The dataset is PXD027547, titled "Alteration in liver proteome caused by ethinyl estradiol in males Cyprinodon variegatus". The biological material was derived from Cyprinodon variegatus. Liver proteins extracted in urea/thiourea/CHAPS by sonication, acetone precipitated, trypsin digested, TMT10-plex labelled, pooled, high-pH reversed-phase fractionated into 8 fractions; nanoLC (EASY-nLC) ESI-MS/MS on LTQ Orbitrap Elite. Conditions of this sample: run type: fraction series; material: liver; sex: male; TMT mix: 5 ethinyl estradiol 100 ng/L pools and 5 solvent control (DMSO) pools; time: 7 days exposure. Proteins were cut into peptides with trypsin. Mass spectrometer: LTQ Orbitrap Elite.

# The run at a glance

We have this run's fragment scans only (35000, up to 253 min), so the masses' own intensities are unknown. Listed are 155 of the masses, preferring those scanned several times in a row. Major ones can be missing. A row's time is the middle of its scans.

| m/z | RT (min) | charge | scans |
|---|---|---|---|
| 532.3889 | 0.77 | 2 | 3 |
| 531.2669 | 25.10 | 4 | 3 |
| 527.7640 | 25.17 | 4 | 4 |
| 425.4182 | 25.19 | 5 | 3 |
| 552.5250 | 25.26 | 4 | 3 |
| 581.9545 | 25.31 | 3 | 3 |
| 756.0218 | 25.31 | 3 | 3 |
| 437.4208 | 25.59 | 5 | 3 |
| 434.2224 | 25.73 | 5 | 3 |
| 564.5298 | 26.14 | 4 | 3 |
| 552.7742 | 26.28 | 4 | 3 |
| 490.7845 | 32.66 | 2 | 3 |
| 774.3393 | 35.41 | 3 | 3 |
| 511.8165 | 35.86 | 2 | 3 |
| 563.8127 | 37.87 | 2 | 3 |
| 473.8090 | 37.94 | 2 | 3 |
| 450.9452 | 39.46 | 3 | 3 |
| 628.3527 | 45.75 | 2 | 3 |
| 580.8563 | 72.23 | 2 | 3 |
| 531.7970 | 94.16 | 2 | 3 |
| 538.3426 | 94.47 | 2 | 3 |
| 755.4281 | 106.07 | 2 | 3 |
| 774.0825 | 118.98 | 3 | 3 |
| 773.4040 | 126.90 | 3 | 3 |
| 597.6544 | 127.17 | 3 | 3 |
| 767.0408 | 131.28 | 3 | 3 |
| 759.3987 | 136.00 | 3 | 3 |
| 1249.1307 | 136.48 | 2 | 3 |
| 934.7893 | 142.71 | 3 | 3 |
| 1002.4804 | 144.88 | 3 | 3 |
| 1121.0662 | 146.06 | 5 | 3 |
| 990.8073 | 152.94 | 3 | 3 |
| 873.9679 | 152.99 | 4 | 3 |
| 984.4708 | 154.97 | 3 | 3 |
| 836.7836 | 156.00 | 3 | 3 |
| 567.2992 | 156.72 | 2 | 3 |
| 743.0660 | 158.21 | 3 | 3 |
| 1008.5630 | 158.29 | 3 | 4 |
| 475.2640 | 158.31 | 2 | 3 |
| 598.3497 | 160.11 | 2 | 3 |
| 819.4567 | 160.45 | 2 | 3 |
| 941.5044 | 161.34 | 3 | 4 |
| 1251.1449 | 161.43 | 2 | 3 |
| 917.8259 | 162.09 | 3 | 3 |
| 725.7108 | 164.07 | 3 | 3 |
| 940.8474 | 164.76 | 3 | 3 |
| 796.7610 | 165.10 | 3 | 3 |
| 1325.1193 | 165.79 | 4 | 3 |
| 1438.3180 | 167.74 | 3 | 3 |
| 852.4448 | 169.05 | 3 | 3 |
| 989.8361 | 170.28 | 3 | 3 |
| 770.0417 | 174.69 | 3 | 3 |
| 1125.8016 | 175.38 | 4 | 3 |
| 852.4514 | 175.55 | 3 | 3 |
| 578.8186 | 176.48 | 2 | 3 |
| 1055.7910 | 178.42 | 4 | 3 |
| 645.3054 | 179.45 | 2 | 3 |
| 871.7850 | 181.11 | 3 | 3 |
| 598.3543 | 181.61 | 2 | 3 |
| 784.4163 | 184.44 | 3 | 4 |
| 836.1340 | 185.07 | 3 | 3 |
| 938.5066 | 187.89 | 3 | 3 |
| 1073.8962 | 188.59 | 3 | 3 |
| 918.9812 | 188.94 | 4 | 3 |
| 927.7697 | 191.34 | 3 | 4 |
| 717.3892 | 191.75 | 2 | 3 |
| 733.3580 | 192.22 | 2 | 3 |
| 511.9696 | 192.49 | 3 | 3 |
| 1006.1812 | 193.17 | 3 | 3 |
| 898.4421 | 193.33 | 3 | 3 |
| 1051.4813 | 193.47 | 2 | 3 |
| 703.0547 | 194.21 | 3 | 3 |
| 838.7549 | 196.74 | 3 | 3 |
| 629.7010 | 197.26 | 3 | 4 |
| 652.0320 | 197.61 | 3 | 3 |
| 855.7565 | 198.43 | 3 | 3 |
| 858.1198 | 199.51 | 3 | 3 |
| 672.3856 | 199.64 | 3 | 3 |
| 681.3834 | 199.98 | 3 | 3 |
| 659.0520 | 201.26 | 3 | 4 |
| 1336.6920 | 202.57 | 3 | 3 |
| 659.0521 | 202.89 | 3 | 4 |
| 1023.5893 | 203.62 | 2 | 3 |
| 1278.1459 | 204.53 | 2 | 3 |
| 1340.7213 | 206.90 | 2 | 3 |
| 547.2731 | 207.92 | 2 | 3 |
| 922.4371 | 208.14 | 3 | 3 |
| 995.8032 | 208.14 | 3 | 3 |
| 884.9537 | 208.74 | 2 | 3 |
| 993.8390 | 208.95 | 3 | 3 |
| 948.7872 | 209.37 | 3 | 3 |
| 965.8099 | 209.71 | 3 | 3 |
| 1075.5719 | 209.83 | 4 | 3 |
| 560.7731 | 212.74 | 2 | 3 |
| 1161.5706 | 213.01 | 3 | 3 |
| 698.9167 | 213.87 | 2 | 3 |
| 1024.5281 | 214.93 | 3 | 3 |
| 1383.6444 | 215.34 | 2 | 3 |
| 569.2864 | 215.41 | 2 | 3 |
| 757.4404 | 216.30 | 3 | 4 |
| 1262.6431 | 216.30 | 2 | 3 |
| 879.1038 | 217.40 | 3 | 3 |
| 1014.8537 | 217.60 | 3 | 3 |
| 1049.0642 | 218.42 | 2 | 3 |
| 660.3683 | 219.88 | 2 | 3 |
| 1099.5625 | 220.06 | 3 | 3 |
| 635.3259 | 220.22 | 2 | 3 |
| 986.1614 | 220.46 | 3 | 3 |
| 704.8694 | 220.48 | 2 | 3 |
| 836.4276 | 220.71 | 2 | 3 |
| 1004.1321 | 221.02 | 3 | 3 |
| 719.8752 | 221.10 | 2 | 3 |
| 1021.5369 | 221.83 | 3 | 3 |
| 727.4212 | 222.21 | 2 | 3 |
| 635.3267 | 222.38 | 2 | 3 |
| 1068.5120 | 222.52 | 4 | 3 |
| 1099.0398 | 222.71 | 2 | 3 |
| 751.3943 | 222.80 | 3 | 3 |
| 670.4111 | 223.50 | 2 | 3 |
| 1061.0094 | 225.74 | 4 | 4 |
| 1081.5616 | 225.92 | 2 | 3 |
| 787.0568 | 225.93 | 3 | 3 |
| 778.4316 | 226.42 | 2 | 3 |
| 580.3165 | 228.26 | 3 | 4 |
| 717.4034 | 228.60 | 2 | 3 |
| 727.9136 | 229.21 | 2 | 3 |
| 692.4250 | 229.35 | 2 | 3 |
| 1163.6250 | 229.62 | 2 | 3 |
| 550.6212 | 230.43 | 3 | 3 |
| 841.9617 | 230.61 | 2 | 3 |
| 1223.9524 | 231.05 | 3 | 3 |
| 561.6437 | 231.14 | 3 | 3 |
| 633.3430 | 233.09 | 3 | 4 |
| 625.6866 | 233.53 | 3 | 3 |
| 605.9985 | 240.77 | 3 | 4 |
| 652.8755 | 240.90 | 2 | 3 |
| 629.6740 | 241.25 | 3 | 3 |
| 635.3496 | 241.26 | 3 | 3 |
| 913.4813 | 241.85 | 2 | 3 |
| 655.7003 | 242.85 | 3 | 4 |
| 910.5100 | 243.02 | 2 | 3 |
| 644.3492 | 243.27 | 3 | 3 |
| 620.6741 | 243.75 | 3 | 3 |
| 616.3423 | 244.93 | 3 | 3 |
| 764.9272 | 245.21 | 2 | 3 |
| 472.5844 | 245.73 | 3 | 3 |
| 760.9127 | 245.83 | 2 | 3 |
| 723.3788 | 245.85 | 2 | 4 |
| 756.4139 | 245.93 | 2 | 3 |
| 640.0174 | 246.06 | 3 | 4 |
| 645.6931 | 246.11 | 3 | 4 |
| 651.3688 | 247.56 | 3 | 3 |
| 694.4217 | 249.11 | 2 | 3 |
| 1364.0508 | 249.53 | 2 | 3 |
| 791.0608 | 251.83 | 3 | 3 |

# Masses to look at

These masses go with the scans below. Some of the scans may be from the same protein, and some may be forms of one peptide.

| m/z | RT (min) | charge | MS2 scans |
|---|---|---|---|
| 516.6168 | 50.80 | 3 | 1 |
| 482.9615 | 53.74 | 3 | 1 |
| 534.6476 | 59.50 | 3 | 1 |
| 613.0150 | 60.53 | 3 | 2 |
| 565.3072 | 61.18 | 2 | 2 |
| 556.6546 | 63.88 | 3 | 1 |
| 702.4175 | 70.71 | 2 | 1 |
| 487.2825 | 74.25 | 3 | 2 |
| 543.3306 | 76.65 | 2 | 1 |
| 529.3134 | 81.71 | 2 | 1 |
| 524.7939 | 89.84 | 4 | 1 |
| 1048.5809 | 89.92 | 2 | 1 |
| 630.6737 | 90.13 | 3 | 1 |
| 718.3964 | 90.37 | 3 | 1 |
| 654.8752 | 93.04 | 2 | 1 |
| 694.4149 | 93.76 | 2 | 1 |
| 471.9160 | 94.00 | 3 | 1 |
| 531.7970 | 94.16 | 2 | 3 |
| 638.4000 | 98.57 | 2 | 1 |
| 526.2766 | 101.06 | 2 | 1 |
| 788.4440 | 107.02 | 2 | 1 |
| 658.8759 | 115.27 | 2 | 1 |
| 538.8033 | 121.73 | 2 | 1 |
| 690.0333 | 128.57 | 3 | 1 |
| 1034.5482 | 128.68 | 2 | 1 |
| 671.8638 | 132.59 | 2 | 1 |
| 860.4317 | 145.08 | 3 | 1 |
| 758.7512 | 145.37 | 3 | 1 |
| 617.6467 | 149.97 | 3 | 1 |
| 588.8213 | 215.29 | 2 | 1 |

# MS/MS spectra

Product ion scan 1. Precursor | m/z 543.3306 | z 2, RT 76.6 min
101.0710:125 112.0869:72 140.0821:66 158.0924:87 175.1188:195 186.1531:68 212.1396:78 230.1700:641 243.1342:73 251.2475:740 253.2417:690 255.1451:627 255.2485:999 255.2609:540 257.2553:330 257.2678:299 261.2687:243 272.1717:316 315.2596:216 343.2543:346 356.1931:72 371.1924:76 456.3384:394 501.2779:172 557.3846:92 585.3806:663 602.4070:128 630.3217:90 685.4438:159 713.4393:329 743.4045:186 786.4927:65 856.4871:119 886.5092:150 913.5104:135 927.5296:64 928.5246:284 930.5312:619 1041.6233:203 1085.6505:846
Top candidate: [TMT6plex]-LLEQTPR
Confidence: almost certain, 99%
Matched peaks:
m/z 1085.65: precursor+
m/z 585.38: b3+
m/z 230.17: whole tag
m/z 255.15: y2-NH3+
m/z 456.34: b2+
m/z 343.25: b1+
m/z 713.44: b4+
m/z 272.17: y2+
m/z 315.26: a1+
m/z 175.12: y1+
m/z 743.40: y6+
m/z 501.28: y4+
m/z 685.44: a4+
m/z 101.07: immonium Q
m/z 557.38: a3+
m/z 630.32: y5+
m/z 158.09: y1-NH3+
m/z 371.19: LEQ internal
m/z 112.09: immonium R-NH3
m/z 356.19: y3-NH3+

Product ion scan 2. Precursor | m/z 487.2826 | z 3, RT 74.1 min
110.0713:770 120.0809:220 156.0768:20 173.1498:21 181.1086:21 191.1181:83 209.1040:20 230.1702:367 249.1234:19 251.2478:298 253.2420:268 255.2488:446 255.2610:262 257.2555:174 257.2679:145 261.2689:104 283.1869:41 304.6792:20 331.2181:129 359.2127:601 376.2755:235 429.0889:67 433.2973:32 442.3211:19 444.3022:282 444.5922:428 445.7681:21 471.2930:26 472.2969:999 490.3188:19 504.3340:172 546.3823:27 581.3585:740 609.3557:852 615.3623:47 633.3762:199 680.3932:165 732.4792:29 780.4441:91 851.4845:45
Top candidate: [TMT6plex]-EIHAFEQK[TMT6plex]
Confidence: almost certain, 99%
Matched peaks:
m/z 472.30: b2+
m/z 609.36: b3+
m/z 110.07: immonium H
m/z 581.36: a3+
m/z 359.21: b1+
m/z 230.17: whole tag
m/z 444.30: a2+
m/z 376.28: y1+
m/z 120.08: immonium F
m/z 633.38: y3+
m/z 504.33: y2+
m/z 680.39: b4+
m/z 331.22: a1+
m/z 780.44: y4+
m/z 615.36: y3-H2O+
m/z 851.48: y5+
m/z 181.11: HA-CO internal
m/z 209.10: HA internal

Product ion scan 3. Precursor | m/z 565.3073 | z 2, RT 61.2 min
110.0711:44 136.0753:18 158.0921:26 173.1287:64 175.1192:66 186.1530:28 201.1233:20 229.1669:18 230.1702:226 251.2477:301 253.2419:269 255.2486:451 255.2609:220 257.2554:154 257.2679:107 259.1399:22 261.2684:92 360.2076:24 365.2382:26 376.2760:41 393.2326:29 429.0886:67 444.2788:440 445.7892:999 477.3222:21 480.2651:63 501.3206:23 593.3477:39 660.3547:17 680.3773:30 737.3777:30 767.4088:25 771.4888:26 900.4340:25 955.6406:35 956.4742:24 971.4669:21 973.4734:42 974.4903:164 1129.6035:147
Top candidate: [TMT6plex]-YSLSSSTR
Confidence: highly likely, 85%
Matched peaks:
m/z 230.17: whole tag
m/z 1129.60: precursor+
m/z 175.12: y1+
m/z 480.27: b2+
m/z 593.35: b3+
m/z 680.38: b4+
m/z 737.38: y7+
m/z 393.23: b1+
m/z 365.24: a1+
m/z 158.09: y1-NH3+
m/z 767.41: b5+
m/z 259.14: y2-NH3+
m/z 136.08: immonium Y

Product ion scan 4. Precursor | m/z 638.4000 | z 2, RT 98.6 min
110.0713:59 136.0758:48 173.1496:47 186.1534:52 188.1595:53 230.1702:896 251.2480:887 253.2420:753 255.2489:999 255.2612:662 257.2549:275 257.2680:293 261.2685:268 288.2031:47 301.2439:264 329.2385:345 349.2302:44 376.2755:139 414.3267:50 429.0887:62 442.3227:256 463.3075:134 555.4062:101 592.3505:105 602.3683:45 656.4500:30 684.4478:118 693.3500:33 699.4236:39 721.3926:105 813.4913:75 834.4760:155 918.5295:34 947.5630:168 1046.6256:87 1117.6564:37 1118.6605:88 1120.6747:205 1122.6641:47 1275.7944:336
Top candidate: [TMT6plex]-VLLEESK[TMT6plex]
Confidence: almost certain, 99%
Matched peaks:
m/z 230.17: whole tag
m/z 329.24: b1+
m/z 1275.79: precursor+
m/z 301.24: a1+
m/z 442.32: b2+
m/z 947.56: y6+
m/z 834.48: y5+
m/z 376.28: y1+
m/z 463.31: y2+
m/z 684.45: b4+
m/z 721.39: y4+
m/z 592.35: y3+
m/z 555.41: b3+
m/z 813.49: b5+
m/z 414.33: a2+
m/z 656.45: a4+

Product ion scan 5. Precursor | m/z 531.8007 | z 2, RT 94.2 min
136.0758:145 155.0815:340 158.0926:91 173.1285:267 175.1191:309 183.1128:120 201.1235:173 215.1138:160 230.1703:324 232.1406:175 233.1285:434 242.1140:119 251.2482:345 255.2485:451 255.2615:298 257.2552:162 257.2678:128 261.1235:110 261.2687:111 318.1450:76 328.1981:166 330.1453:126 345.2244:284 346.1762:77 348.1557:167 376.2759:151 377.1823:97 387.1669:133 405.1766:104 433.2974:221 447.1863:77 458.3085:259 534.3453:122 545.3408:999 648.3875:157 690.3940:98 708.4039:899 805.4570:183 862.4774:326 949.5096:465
Top candidate: LSGPYSIIGR
Confidence: almost certain, 99%
Matched peaks:
m/z 545.34: y5+
m/z 708.40: y6+
m/z 949.51: y9+
m/z 233.13: PY-CO internal
m/z 155.08: GP internal
m/z 862.48: y8+
m/z 175.12: y1+
m/z 345.22: y3+
m/z 173.13: a2+
m/z 458.31: y4+
m/z 805.46: y7+
m/z 232.14: y2+
m/z 201.12: b2+
m/z 348.16: PYS internal
m/z 328.20: y3-NH3+
m/z 215.11: y2-NH3+
m/z 136.08: immonium Y
m/z 330.15: PYS-H2O internal
m/z 183.11: b2-H2O+
m/z 242.11: SGP internal
m/z 261.12: PY internal
m/z 405.18: SGPY internal
m/z 690.39: y6-H2O+
m/z 158.09: y1-NH3+
m/z 318.15: GPY internal

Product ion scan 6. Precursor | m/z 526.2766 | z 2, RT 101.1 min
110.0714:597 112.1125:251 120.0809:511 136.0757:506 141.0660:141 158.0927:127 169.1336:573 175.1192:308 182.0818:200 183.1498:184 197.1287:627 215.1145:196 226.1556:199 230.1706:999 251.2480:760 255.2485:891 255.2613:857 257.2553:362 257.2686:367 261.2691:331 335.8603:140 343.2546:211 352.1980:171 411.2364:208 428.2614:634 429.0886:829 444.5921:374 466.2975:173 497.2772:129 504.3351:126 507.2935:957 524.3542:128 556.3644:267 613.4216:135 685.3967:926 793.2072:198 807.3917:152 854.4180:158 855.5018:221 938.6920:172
Top candidate: unidentified

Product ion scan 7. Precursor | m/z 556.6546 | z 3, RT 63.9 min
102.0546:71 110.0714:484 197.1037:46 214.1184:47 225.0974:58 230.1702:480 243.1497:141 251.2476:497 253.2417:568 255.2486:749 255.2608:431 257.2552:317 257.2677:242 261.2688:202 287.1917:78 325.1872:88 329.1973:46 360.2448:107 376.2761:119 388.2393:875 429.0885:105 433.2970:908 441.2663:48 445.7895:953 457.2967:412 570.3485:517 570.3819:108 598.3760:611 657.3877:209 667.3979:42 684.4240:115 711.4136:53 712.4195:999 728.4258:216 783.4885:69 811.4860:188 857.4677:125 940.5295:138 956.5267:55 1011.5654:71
Top candidate: [TMT6plex]-GTPINVEASHGK[TMT6plex]
Confidence: almost certain, 99%
Matched peaks:
m/z 712.42: b5+
m/z 433.30: y2+
m/z 388.24: b2+
m/z 598.38: b4+
m/z 110.07: immonium H
m/z 230.17: whole tag
m/z 457.30: a3+
m/z 728.43: y5+
m/z 657.39: y4+
m/z 811.49: b6+
m/z 940.53: b7+
m/z 857.47: y6+
m/z 376.28: y1+
m/z 684.42: a5+
m/z 570.38: a4+
m/z 360.24: a2+
m/z 325.19: PIN internal
m/z 287.19: b1+
m/z 102.05: immonium E
m/z 1011.57: b8+
m/z 783.49: a6+
m/z 225.10: SH internal
m/z 956.53: y7+
m/z 214.12: NV internal
m/z 197.10: SH-CO internal
m/z 329.20: y4++

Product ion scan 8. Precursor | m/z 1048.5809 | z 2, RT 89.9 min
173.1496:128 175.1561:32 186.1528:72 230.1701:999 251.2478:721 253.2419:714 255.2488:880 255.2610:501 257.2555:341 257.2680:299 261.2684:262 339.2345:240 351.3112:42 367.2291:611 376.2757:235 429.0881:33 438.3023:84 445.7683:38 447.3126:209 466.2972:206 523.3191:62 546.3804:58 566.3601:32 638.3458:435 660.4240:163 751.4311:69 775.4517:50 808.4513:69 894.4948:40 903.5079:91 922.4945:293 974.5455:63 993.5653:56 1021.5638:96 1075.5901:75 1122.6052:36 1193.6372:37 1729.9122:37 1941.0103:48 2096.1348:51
Top candidate: [TMT6plex]-HVGDLGNVTAGADNVAK[TMT6plex]
Confidence: almost certain, 99%
Matched peaks:
m/z 230.17: whole tag
m/z 367.23: b1+
m/z 638.35: b4+
m/z 922.49: b7+
m/z 339.23: a1+
m/z 376.28: y1+
m/z 447.31: y2+
m/z 466.30: b2+
m/z 660.42: y4+
m/z 1021.56: b8+
m/z 903.51: y7+
m/z 438.30: a2+
m/z 1075.59: y9+
m/z 751.43: b5+
m/z 808.45: b6+
m/z 974.55: y8+
m/z 523.32: b3+
m/z 546.38: y3+
m/z 993.57: a8+
m/z 775.45: y5+
m/z 894.49: a7+
m/z 1193.64: b10+
m/z 1122.61: b9+

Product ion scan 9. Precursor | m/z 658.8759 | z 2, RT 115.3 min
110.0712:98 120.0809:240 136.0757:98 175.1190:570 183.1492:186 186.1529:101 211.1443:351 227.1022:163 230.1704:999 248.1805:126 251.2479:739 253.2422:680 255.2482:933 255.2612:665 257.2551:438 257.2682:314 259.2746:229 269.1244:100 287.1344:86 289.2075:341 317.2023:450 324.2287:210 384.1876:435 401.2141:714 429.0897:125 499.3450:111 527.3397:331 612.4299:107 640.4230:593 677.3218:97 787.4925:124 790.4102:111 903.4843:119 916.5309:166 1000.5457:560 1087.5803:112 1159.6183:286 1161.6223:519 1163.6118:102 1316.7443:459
Top candidate: [TMT6plex]-SPLLFEPER
Confidence: almost certain, 99%
Matched peaks:
m/z 230.17: whole tag
m/z 401.21: y3+
m/z 640.42: b4+
m/z 175.12: y1+
m/z 1000.55: y8+
m/z 1316.74: precursor+
m/z 317.20: b1+
m/z 384.19: y3-NH3+
m/z 289.21: a1+
m/z 527.34: b3+
m/z 120.08: immonium F
m/z 324.23: PLL internal
m/z 916.53: b6+
m/z 787.49: b5+
m/z 499.35: a3+
m/z 790.41: y6+
m/z 612.43: a4+
m/z 677.32: y5+
m/z 287.13: y2-NH3+

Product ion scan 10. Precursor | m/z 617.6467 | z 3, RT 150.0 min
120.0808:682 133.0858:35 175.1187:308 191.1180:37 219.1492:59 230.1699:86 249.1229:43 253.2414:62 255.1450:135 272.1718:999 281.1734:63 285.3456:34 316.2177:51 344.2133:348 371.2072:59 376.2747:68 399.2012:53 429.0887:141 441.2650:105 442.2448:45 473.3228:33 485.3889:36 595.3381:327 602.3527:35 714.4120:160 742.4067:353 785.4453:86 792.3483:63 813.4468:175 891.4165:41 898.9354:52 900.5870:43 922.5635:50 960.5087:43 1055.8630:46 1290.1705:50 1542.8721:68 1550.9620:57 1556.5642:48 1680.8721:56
Top candidate: [TMT6plex]-NPPGFAFVEFEDPR
Confidence: almost certain, 99%
Matched peaks:
m/z 272.17: y2+
m/z 120.08: immonium F
m/z 742.41: b5+
m/z 344.21: b1+
m/z 595.34: b4+
m/z 175.12: y1+
m/z 813.45: b6+
m/z 714.41: a5+
m/z 255.15: y2-NH3+
m/z 441.27: b2+
m/z 785.45: a6+
m/z 230.17: whole tag
m/z 792.35: y6+
m/z 399.20: PPGF internal
m/z 316.22: a1+
m/z 960.51: b7+
m/z 891.42: y7+

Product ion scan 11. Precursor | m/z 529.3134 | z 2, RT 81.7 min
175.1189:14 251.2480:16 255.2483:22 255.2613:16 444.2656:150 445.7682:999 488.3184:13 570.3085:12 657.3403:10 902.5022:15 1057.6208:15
Top candidate: [TMT6plex]-GAPDSLLR
Confidence: highly likely, 85%
Matched peaks:
m/z 1057.62: precursor+
m/z 175.12: y1+
m/z 488.32: y4+
m/z 570.31: b4+
m/z 657.34: b5+

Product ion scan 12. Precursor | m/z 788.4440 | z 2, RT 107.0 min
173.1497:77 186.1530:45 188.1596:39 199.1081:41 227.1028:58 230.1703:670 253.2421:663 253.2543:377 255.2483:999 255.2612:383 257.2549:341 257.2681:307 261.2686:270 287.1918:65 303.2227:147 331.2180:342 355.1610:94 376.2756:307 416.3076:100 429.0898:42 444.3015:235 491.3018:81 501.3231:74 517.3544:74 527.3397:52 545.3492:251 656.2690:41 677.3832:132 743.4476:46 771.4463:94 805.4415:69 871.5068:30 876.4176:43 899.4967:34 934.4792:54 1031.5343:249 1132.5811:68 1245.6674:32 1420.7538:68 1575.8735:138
Top candidate: [TMT6plex]-TLTPEQWDK[TMT6plex]
Confidence: almost certain, 99%
Matched peaks:
m/z 230.17: whole tag
m/z 331.22: b1+
m/z 376.28: y1+
m/z 545.35: b3+
m/z 1031.53: y6+
m/z 444.30: b2+
m/z 303.22: a1+
m/z 1575.87: precursor+
m/z 677.38: y3+
m/z 416.31: a2+
m/z 771.45: b5+
m/z 355.16: PEQ internal
m/z 491.30: y2+
m/z 517.35: a3+
m/z 805.44: y4+
m/z 1132.58: y7+
m/z 934.48: y5+
m/z 527.34: b3-H2O+
m/z 743.45: a5+
m/z 656.27: PEQWD internal
m/z 899.50: b6+
m/z 1245.67: y8+
m/z 871.51: a6+

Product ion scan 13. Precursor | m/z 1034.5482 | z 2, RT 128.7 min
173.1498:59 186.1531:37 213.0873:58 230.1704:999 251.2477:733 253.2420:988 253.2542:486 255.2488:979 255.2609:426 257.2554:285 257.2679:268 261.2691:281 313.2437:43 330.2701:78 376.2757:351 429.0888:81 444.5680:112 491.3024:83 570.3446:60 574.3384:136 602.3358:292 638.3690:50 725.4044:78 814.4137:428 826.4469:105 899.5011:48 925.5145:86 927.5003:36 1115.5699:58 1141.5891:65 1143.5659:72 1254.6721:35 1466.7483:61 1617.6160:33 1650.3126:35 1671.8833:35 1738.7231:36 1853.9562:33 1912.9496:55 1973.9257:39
Top candidate: [Acetyl]-SDK[TMT6plex]PDISEVTSFDK[TMT6plex]
Confidence: almost certain, 99%
Matched peaks:
m/z 230.17: whole tag
m/z 814.41: b5+
m/z 376.28: y1+
m/z 602.34: b3+
m/z 574.34: a3+
m/z 826.45: y5+
m/z 925.51: y6+
m/z 491.30: y2+
m/z 725.40: y4+
m/z 1143.57: b8+
m/z 1141.59: y8+
m/z 1466.75: y11+
m/z 570.34: DK[TMT6plex]P internal
m/z 1115.57: a8+
m/z 638.37: y3+
m/z 899.50: a6+
m/z 927.50: b6+
m/z 1254.67: y9+

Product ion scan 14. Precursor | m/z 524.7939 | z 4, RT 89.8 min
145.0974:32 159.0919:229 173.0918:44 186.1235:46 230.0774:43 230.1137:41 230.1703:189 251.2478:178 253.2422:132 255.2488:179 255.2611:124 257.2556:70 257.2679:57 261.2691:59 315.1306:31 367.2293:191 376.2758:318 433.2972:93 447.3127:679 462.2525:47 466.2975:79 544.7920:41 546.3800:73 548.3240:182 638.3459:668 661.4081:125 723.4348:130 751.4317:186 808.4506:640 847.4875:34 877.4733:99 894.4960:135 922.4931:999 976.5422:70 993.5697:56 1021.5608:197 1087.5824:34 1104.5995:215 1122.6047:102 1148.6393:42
Same neutral mass as scan 8, in a different charge state and at about the same time. Shared peaks include that scan's b5+, b6+, b7+, b8+, b9+, y1+, y2+ and y3+.
Top candidate: [TMT6plex]-HVGDLGNVTAGADNVAK[TMT6plex]
Confidence: almost certain, 99%
Matched peaks:
m/z 922.49: b7+
m/z 447.31: y2+
m/z 638.35: b4+
m/z 808.45: b6+
m/z 376.28: y1+
m/z 1104.60: b9-H2O+
m/z 1021.56: b8+
m/z 367.23: b1+
m/z 230.17: whole tag
m/z 751.43: b5+
m/z 894.50: a7+
m/z 723.43: a5+
m/z 1122.60: b9+
m/z 466.30: b2+
m/z 546.38: y3+
m/z 993.57: a8+
m/z 173.09: TA internal
m/z 230.08: DN internal
m/z 230.11: TAG internal
m/z 145.10: TA-CO internal
m/z 315.13: AGAD internal

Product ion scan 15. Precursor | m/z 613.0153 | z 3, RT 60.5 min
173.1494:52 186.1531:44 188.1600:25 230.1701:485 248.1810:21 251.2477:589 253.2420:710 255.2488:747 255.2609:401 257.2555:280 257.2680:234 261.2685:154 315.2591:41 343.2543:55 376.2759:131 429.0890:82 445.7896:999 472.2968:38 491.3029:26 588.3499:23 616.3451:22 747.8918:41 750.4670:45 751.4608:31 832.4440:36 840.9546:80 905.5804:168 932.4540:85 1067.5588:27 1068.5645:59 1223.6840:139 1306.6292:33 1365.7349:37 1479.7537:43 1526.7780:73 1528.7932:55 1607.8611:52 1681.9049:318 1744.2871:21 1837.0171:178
Top candidate: [TMT6plex]-LEGSSNDGK[TMT6plex]DK[TMT6plex]
Confidence: highly likely, 90%
Matched peaks:
m/z 230.17: whole tag
m/z 1837.02: precursor+
m/z 905.58: y4+
m/z 376.28: y1+
m/z 932.45: b7+
m/z 343.25: b1+
m/z 315.26: a1+
m/z 747.89: y10++
m/z 472.30: b2+
m/z 1365.73: y9+
m/z 491.30: y2+
m/z 616.35: b4+

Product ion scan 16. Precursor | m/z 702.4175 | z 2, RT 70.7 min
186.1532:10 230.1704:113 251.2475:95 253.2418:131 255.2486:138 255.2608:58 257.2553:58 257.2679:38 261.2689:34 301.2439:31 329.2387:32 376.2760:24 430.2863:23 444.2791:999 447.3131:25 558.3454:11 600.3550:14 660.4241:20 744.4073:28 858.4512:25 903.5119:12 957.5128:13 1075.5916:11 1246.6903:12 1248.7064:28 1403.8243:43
Against scan 14, the neutral mass is about 692.33 Da lighter. Shared peaks include that scan's y1+ and y2+. Moved by the same mass: scan 14's b8+ to 329.24 (b1+ here), b9+ to 430.29 (b2+ here).
Top candidate: [TMT6plex]-VTAGADNVAK[TMT6plex]
Confidence: highly likely, 90%
Matched peaks:
m/z 230.17: whole tag
m/z 1403.82: precursor+
m/z 329.24: b1+
m/z 301.24: a1+
m/z 744.41: b6+
m/z 447.31: y2+
m/z 858.45: b7+
m/z 376.28: y1+
m/z 430.29: b2+
m/z 660.42: y4+
m/z 957.51: b8+
m/z 903.51: y7+
m/z 558.35: b4+
m/z 1075.59: y9+

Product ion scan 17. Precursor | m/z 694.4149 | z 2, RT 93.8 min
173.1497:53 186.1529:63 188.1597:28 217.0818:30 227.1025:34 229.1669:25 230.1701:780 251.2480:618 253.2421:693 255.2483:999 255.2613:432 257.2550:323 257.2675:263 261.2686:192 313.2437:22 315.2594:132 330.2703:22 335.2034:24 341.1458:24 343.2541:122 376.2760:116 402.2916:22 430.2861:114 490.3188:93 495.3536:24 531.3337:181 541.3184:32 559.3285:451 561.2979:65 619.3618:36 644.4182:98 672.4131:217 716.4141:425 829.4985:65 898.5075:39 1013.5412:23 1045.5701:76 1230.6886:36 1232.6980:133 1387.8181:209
Top candidate: [TMT6plex]-LSELPENK[TMT6plex]
Confidence: almost certain, 98%
Matched peaks:
m/z 230.17: whole tag
m/z 559.33: b3+
m/z 716.41: y4+
m/z 672.41: b4+
m/z 1387.82: precursor+
m/z 531.33: a3+
m/z 315.26: a1+
m/z 343.25: b1+
m/z 376.28: y1+
m/z 430.29: b2+
m/z 644.42: a4+
m/z 490.32: y2+
m/z 1045.57: y7+
m/z 829.50: y5+
m/z 898.51: b6+
m/z 619.36: y3+
m/z 541.32: b3-H2O+
m/z 341.15: PEN internal
m/z 402.29: a2+

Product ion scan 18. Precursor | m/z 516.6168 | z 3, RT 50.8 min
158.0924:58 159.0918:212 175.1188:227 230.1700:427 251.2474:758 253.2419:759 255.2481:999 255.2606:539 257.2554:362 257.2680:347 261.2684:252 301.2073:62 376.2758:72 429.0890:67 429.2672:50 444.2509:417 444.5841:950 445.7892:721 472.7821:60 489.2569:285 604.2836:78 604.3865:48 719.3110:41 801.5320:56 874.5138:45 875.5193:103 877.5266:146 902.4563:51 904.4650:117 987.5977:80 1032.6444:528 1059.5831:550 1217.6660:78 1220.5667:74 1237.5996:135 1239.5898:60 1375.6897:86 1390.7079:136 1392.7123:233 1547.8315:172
Top candidate: [TMT6plex]-K[TMT6plex]NQDDWQR
Confidence: almost certain, 99%
Matched peaks:
m/z 1059.58: b5+
m/z 230.17: whole tag
m/z 489.26: y3+
m/z 175.12: y1+
m/z 159.09: immonium W
m/z 1547.83: precursor+
m/z 604.28: y4+
m/z 472.78: b4++
m/z 158.09: y1-NH3+
m/z 801.53: a3+
m/z 719.31: y5+

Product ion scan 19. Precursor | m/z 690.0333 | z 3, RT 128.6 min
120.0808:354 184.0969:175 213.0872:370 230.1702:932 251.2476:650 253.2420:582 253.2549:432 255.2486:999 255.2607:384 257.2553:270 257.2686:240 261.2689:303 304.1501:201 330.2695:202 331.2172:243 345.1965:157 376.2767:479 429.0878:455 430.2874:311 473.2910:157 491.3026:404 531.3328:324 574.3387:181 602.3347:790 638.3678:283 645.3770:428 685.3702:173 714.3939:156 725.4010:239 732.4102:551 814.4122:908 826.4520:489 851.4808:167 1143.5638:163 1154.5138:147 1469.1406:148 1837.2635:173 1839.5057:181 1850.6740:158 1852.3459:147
Same neutral mass as scan 13, in a different charge state and at about the same time. Shared peaks include that scan's b3+, b5+, b8+, y1+, y2+, y3+, y4+ and y5+.
Top candidate: [Acetyl]-SDK[TMT6plex]PDISEVTSFDK[TMT6plex]
Confidence: almost certain, 99%
Matched peaks:
m/z 230.17: whole tag
m/z 814.41: b5+
m/z 602.33: b3+
m/z 826.45: y5+
m/z 376.28: y1+
m/z 491.30: y2+
m/z 120.08: immonium F
m/z 638.37: y3+
m/z 725.40: y4+
m/z 574.34: a3+
m/z 685.37: DK[TMT6plex]PD internal
m/z 1143.56: b8+
m/z 473.29: y2-H2O+

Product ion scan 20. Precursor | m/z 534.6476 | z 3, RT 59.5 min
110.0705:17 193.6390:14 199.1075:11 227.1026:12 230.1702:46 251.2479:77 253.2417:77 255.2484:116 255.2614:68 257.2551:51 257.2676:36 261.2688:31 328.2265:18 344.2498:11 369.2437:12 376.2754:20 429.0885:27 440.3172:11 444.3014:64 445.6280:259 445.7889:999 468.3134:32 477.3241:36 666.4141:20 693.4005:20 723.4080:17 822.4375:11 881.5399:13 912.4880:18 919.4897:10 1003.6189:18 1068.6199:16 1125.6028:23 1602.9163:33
Top candidate: [TMT6plex]-RVPTPETDTK[TMT6plex]
Confidence: highly likely, 90%
Matched peaks:
m/z 230.17: whole tag
m/z 477.32: y2+
m/z 468.31: b2-NH3+
m/z 1125.60: b8+
m/z 693.40: y4+
m/z 376.28: y1+
m/z 666.41: b4-NH3+
m/z 193.64: b1++
m/z 822.44: y5+
m/z 919.49: y6+

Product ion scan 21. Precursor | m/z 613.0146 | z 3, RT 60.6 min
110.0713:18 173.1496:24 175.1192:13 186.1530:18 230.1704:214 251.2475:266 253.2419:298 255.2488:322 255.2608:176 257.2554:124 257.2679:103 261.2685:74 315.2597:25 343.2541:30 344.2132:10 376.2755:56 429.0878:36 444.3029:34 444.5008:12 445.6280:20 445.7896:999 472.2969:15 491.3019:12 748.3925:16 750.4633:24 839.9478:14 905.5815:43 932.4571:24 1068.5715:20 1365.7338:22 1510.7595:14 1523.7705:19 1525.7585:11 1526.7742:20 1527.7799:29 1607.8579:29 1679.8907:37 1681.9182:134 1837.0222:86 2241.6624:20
The same precursor as scan 15 and at about the same time. The peaks in common include that scan's b1+, b2+, b7+, y1+, y2+, y4+ and y9+.
Top candidate: [TMT6plex]-LEGSSNDGK[TMT6plex]DK[TMT6plex]
Confidence: highly likely, 90%
Matched peaks:
m/z 230.17: whole tag
m/z 1837.02: precursor+
m/z 376.28: y1+
m/z 905.58: y4+
m/z 444.30: a2+
m/z 343.25: b1+
m/z 315.26: a1+
m/z 932.46: b7+
m/z 1365.73: y9+
m/z 472.30: b2+
m/z 491.30: y2+

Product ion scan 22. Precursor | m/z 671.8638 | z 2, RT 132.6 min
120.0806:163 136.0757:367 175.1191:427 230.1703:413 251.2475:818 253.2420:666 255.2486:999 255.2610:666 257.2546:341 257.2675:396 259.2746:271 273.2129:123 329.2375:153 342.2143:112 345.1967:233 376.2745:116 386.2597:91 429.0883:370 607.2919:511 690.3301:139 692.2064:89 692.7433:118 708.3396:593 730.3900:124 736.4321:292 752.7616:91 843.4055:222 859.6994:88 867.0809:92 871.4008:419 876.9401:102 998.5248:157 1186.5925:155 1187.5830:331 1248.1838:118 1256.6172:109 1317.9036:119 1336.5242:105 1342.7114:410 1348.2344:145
Top candidate: [TMT6plex]-DFDTYLAIR
Confidence: almost certain, 99%
Matched peaks:
m/z 708.34: b4+
m/z 607.29: b3+
m/z 175.12: y1+
m/z 871.40: b5+
m/z 230.17: whole tag
m/z 1342.71: precursor+
m/z 136.08: immonium Y
m/z 736.43: y6+
m/z 345.20: b1+
m/z 843.41: a5+
m/z 120.08: immonium F
m/z 998.52: y8+
m/z 690.33: b4-H2O+
m/z 342.21: y3-NH3+

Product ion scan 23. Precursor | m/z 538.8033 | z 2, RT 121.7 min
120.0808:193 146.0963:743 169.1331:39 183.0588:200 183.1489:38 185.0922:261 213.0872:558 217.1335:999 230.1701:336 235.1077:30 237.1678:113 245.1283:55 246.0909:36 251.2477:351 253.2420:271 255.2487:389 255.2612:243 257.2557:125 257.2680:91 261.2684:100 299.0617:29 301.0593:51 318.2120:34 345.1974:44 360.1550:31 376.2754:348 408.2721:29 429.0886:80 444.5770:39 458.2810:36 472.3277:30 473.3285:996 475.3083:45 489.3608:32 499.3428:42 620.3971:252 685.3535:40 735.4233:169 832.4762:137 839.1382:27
Top candidate: not identified

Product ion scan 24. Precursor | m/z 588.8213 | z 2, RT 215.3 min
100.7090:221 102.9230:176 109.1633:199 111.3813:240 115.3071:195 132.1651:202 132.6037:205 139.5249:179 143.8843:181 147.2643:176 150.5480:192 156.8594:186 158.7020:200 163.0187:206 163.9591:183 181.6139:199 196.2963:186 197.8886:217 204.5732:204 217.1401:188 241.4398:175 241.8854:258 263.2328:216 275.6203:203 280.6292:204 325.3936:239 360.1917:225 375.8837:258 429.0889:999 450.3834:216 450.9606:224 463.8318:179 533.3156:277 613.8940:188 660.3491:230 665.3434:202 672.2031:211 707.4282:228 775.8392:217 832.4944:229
Top candidate: unassigned

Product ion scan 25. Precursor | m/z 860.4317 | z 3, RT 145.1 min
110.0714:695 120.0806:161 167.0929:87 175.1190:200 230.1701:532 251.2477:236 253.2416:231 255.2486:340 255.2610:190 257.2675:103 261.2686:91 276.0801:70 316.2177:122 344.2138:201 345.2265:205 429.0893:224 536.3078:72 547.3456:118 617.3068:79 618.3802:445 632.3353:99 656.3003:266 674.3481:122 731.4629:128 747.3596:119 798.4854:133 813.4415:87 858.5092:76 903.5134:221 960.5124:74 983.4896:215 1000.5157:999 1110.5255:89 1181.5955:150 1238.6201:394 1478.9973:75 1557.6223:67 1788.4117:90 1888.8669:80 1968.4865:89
Against scan 10, the neutral mass is about 728.36 Da heavier. Recurring here: that scan's b1+, b6+, b7+ and y1+. Shifted by that mass: scan 10's y2+ to 1000.52 (y9+ here).
Top candidate: [TMT6plex]-NPPGFAFVEFEDPRDATDAVR
Confidence: highly likely, 90%
Matched peaks:
m/z 1000.52: y9+
m/z 230.17: whole tag
m/z 656.30: PRDATD internal
m/z 983.49: y9-NH3+
m/z 345.23: y3+
m/z 344.21: b1+
m/z 175.12: y1+
m/z 120.08: immonium F
m/z 316.22: a1+
m/z 747.36: y7+
m/z 632.34: y6+
m/z 813.44: b6+
m/z 617.31: PPGFAF internal
m/z 960.51: b7+

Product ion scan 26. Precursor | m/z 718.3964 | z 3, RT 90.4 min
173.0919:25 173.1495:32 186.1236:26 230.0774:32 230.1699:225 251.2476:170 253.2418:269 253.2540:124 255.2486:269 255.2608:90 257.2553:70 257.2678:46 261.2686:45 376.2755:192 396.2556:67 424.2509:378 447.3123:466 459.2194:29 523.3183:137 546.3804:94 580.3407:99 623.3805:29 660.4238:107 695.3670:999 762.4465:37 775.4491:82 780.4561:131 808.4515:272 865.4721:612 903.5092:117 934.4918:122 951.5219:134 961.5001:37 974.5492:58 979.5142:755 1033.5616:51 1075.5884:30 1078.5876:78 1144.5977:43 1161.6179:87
Compared with scan 8, this peptide measures about 57.02 Da heavier. The peaks in common include that scan's y1+, y2+, y3+, y4+, y5+, y7+, y8+ and y9+. Moved by the same mass: that scan's b1+ to 424.25, b2+ to 523.32, b3+ to 580.34, b4+ to 695.37, b5+ to 808.45.
Top candidate: [TMT6plex]-H[Carbamidomethyl]VGDLGNVTAGADNVAK[TMT6plex]
Confidence: highly likely, 90%
Matched peaks:
m/z 695.37: b4+
m/z 979.51: b7+
m/z 865.47: b6+
m/z 447.31: y2+
m/z 424.25: b1+
m/z 808.45: b5+
m/z 230.17: whole tag
m/z 376.28: y1+
m/z 523.32: b2+
m/z 951.52: a7+
m/z 780.46: a5+
m/z 903.51: y7+
m/z 660.42: y4+
m/z 580.34: b3+
m/z 546.38: y3+
m/z 1161.62: b9-H2O+
m/z 775.45: y5+
m/z 1078.59: b8+
m/z 396.26: a1+
m/z 974.55: y8+
m/z 961.50: b7-H2O+
m/z 230.08: DN internal
m/z 1075.59: y9+
m/z 173.09: TA internal

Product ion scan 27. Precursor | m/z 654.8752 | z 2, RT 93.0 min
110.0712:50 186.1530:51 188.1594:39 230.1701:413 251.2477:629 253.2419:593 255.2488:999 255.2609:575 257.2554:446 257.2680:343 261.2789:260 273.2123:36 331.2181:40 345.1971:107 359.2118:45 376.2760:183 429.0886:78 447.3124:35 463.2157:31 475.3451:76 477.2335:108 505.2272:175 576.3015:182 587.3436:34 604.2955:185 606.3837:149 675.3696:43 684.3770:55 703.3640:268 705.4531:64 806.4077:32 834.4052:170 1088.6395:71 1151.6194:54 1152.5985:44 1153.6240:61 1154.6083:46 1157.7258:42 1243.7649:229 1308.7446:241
Top candidate: [TMT6plex]-DC[Carbamidomethyl]VVMVK[TMT6plex]
Confidence: highly likely, 90%
Matched peaks:
m/z 230.17: whole tag
m/z 703.36: b4+
m/z 1308.74: precursor+
m/z 604.30: b3+
m/z 376.28: y1+
m/z 576.30: a3+
m/z 505.23: b2+
m/z 834.41: b5+
m/z 606.38: y3+
m/z 477.23: a2+
m/z 345.20: b1+
m/z 475.35: y2+
m/z 705.45: y4+
m/z 675.37: a4+
m/z 806.41: a5+

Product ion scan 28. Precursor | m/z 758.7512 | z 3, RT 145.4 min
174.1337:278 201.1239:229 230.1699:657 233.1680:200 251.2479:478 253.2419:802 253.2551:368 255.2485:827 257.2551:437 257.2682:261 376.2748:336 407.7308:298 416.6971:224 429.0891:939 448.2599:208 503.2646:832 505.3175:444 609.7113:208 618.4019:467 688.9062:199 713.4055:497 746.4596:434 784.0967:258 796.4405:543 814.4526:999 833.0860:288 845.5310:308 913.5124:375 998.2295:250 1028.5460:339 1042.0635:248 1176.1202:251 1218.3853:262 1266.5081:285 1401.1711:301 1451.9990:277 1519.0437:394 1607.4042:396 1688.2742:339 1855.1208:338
Top candidate: [TMT6plex]-DGTPLTVDQLC[Carbamidomethyl]VQLEK[TMT6plex]
Confidence: almost certain, 99%
Matched peaks:
m/z 814.45: b6+
m/z 503.26: b3+
m/z 230.17: whole tag
m/z 796.44: b6-H2O+
m/z 713.41: b5+
m/z 618.40: y3+
m/z 505.32: y2+
m/z 746.46: y4+
m/z 913.51: b7+
m/z 1028.55: b8+
m/z 376.27: y1+
m/z 845.53: y5+

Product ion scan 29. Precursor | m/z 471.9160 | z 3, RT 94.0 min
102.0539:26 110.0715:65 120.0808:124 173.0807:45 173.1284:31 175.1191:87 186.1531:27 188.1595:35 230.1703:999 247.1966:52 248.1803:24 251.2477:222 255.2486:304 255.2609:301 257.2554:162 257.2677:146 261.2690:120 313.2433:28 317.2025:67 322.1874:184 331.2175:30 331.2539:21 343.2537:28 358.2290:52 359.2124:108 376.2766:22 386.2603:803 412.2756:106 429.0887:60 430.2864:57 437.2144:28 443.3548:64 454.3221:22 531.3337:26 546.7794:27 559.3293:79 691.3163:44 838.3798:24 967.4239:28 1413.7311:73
Top candidate: [TMT6plex]-SLEFDRDFR
Confidence: almost certain, 99%
Matched peaks:
m/z 230.17: whole tag
m/z 322.19: y2+
m/z 120.08: immonium F
m/z 412.28: b2-H2O+
m/z 175.12: y1+
m/z 559.33: b3+
m/z 1413.73: precursor+
m/z 317.20: b1+
m/z 430.29: b2+
m/z 691.32: y5-NH3+
m/z 437.21: y3+
m/z 967.42: y7-NH3+
m/z 546.78: b7++
m/z 102.05: immonium E
m/z 531.33: a3+
m/z 838.38: y6-NH3+

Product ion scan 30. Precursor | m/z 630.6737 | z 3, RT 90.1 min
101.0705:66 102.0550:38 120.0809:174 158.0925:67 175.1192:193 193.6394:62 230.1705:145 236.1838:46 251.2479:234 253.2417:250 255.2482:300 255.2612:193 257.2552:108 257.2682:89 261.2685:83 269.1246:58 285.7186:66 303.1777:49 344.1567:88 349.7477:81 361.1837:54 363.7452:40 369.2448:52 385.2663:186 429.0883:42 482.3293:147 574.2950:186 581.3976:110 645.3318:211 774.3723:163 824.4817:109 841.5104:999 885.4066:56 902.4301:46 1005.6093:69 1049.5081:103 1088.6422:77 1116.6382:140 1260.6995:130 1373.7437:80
Top candidate: [TMT6plex]-RLVQDFQEAGGVGER
Confidence: almost certain, 99%
Matched peaks:
m/z 841.51: b5+
m/z 645.33: y7+
m/z 175.12: y1+
m/z 574.30: y6+
m/z 120.08: immonium F
m/z 774.37: y8+
m/z 482.33: b2-NH3+
m/z 230.17: whole tag
m/z 1116.64: b7+
m/z 581.40: b3-NH3+
m/z 824.48: b5-NH3+
m/z 1049.51: y10+
m/z 344.16: y3-NH3+
m/z 1373.74: b10+
m/z 1088.64: a7+
m/z 158.09: y1-NH3+
m/z 101.07: immonium Q
m/z 193.64: b1++
m/z 885.41: y9-NH3+
m/z 361.18: y3+
m/z 902.43: y9+
m/z 363.75: b4++
m/z 102.06: immonium E

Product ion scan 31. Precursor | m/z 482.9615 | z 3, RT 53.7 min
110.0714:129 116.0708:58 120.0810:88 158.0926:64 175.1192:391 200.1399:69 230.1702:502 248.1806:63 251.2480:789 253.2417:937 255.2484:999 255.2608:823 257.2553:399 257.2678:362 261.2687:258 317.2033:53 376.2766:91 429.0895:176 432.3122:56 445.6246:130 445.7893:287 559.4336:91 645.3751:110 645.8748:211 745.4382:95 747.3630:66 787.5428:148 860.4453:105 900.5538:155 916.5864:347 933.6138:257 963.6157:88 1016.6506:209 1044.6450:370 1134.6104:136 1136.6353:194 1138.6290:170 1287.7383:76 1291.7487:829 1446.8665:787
Top candidate: [TMT6plex]-K[TMT6plex]LSEQVER
Confidence: highly likely, 90%
Matched peaks:
m/z 1446.87: precursor+
m/z 230.17: whole tag
m/z 175.12: y1+
m/z 1044.65: b5+
m/z 916.59: b4+
m/z 1016.65: a5+
m/z 787.54: b3+
m/z 860.45: y7+
m/z 559.43: a1+
m/z 747.36: y6+
m/z 158.09: y1-NH3+

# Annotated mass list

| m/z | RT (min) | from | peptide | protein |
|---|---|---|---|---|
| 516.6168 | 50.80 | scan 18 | [TMT6plex]-K[TMT6plex]NQDDWQR | Pre-B-cell leukemia homeobox interacting protein 1a (A0A3Q2G0D5) |
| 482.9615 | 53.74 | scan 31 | [TMT6plex]-K[TMT6plex]LSEQVER | Pre-B-cell leukemia homeobox interacting protein 1a (A0A3Q2G0D5) |
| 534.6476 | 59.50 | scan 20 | [TMT6plex]-RVPTPETDTK[TMT6plex] | Zinc finger protein 185-like (A0A3Q2GQT5) |
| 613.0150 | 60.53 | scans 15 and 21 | [TMT6plex]-LEGSSNDGK[TMT6plex]DK[TMT6plex] | Pre-B-cell leukemia homeobox interacting protein 1a (A0A3Q2G0D5) |
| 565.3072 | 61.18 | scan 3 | [TMT6plex]-YSLSSSTR | Zinc finger protein 185-like (A0A3Q2GQT5) |
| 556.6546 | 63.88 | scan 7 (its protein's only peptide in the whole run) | [TMT6plex]-GTPINVEASHGK[TMT6plex] | RNA binding motif protein 4.3 (A0A3Q2GF27) (rests on one peptide) |
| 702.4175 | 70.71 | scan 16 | [TMT6plex]-VTAGADNVAK[TMT6plex] | Superoxide dismutase [Cu-Zn] (A0A3Q2EED7) |
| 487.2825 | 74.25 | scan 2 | [TMT6plex]-EIHAFEQK[TMT6plex] | BolA-like protein 2 (A0A3Q2CNR1) |
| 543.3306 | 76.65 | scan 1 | [TMT6plex]-LLEQTPR | Carnitine O-acetyltransferase (A0A3Q2CZ23) |
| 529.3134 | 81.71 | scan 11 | [TMT6plex]-GAPDSLLR | Unconventional myosin-Id (A0A3Q2DSM8) |
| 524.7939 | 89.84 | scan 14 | [TMT6plex]-HVGDLGNVTAGADNVAK[TMT6plex] | Superoxide dismutase [Cu-Zn] (A0A3Q2EED7) |
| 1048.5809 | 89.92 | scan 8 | [TMT6plex]-HVGDLGNVTAGADNVAK[TMT6plex] | Superoxide dismutase [Cu-Zn] (A0A3Q2EED7) |
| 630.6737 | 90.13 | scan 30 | [TMT6plex]-RLVQDFQEAGGVGER | Carnitine O-acetyltransferase (A0A3Q2CZ23) |
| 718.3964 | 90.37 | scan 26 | [TMT6plex]-H[Carbamidomethyl]VGDLGNVTAGADNVAK[TMT6plex] | Superoxide dismutase [Cu-Zn] (A0A3Q2EED7) |
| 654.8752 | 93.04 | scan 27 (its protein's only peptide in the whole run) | [TMT6plex]-DC[Carbamidomethyl]VVMVK[TMT6plex] | ADP-sugar pyrophosphatase (A0A3Q2C9U0) (rests on one peptide) |
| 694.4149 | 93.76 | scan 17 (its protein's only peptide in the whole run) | [TMT6plex]-LSELPENK[TMT6plex] | Thioredoxin (A0A3Q2D297) (rests on one peptide) |
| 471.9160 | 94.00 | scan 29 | [TMT6plex]-SLEFDRDFR | Unconventional myosin-Id (A0A3Q2DSM8) |
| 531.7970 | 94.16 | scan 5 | LSGPYSIIGR | Superoxide dismutase [Cu-Zn] (A0A3Q2EED7) |
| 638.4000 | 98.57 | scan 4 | [TMT6plex]-VLLEESK[TMT6plex] | Pre-B-cell leukemia homeobox interacting protein 1a (A0A3Q2G0D5) |
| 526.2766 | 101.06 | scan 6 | unknown | - |
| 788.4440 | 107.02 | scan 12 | [TMT6plex]-TLTPEQWDK[TMT6plex] | BolA-like protein 2 (A0A3Q2CNR1) |
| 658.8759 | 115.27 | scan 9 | [TMT6plex]-SPLLFEPER | Unconventional myosin-Id (A0A3Q2DSM8) |
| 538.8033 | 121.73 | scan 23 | unknown | - |
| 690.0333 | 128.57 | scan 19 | [Acetyl]-SDK[TMT6plex]PDISEVTSFDK[TMT6plex] | Thymosin beta (A0A3Q2DQN9) |
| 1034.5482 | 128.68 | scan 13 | [Acetyl]-SDK[TMT6plex]PDISEVTSFDK[TMT6plex] | Thymosin beta (A0A3Q2DQN9) |
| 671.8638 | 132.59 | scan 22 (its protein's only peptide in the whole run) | [TMT6plex]-DFDTYLAIR | Lectin, mannose-binding 2 (A0A3Q2GC96) (rests on one peptide) |
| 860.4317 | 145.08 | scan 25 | [TMT6plex]-NPPGFAFVEFEDPRDATDAVR | Serine/arginine-rich splicing factor 3 (A0A3Q2FG79) |
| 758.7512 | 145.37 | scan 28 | [TMT6plex]-DGTPLTVDQLC[Carbamidomethyl]VQLEK[TMT6plex] | Carnitine O-acetyltransferase (A0A3Q2CZ23) |
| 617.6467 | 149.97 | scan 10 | [TMT6plex]-NPPGFAFVEFEDPR | Serine/arginine-rich splicing factor 3 (A0A3Q2FG79) |
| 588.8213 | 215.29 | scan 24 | unknown | - |

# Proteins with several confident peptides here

- Scans 1, 28 and 30: 3 peptides of Carnitine O-acetyltransferase (A0A3Q2CZ23). These scans cover residues 77-91, 229-244 and 626-632 of its 635 residues.
- Scans 2 and 12: 2 peptides of BolA-like protein 2 (A0A3Q2CNR1). These scans cover residues 40-56 of its 60 residues.
- Scans 3 and 20: 2 peptides of Zinc finger protein 185-like (A0A3Q2GQT5). These scans cover residues 830-839 and 875-882 of its 949 residues.
- Scans 4, 15, 18, 21 and 31: 4 peptides of Pre-B-cell leukemia homeobox interacting protein 1a (A0A3Q2G0D5). These scans cover residues 513-519, 545-552, 610-617 and 710-720 of its 789 residues.
- Scans 5, 8, 14, 16 and 26: 3 peptides of Superoxide dismutase [Cu-Zn] (A0A3Q2EED7). These scans cover residues 81-97 and 107-116 of its 154 residues.
- Scans 9, 11 and 29: 3 peptides of Unconventional myosin-Id (A0A3Q2DSM8). These scans cover residues 210-217, 496-504 and 597-605 of its 1003 residues.
- Scans 10 and 25: 2 peptides of Serine/arginine-rich splicing factor 3 (A0A3Q2FG79). These scans cover residues 43-63 of its 165 residues.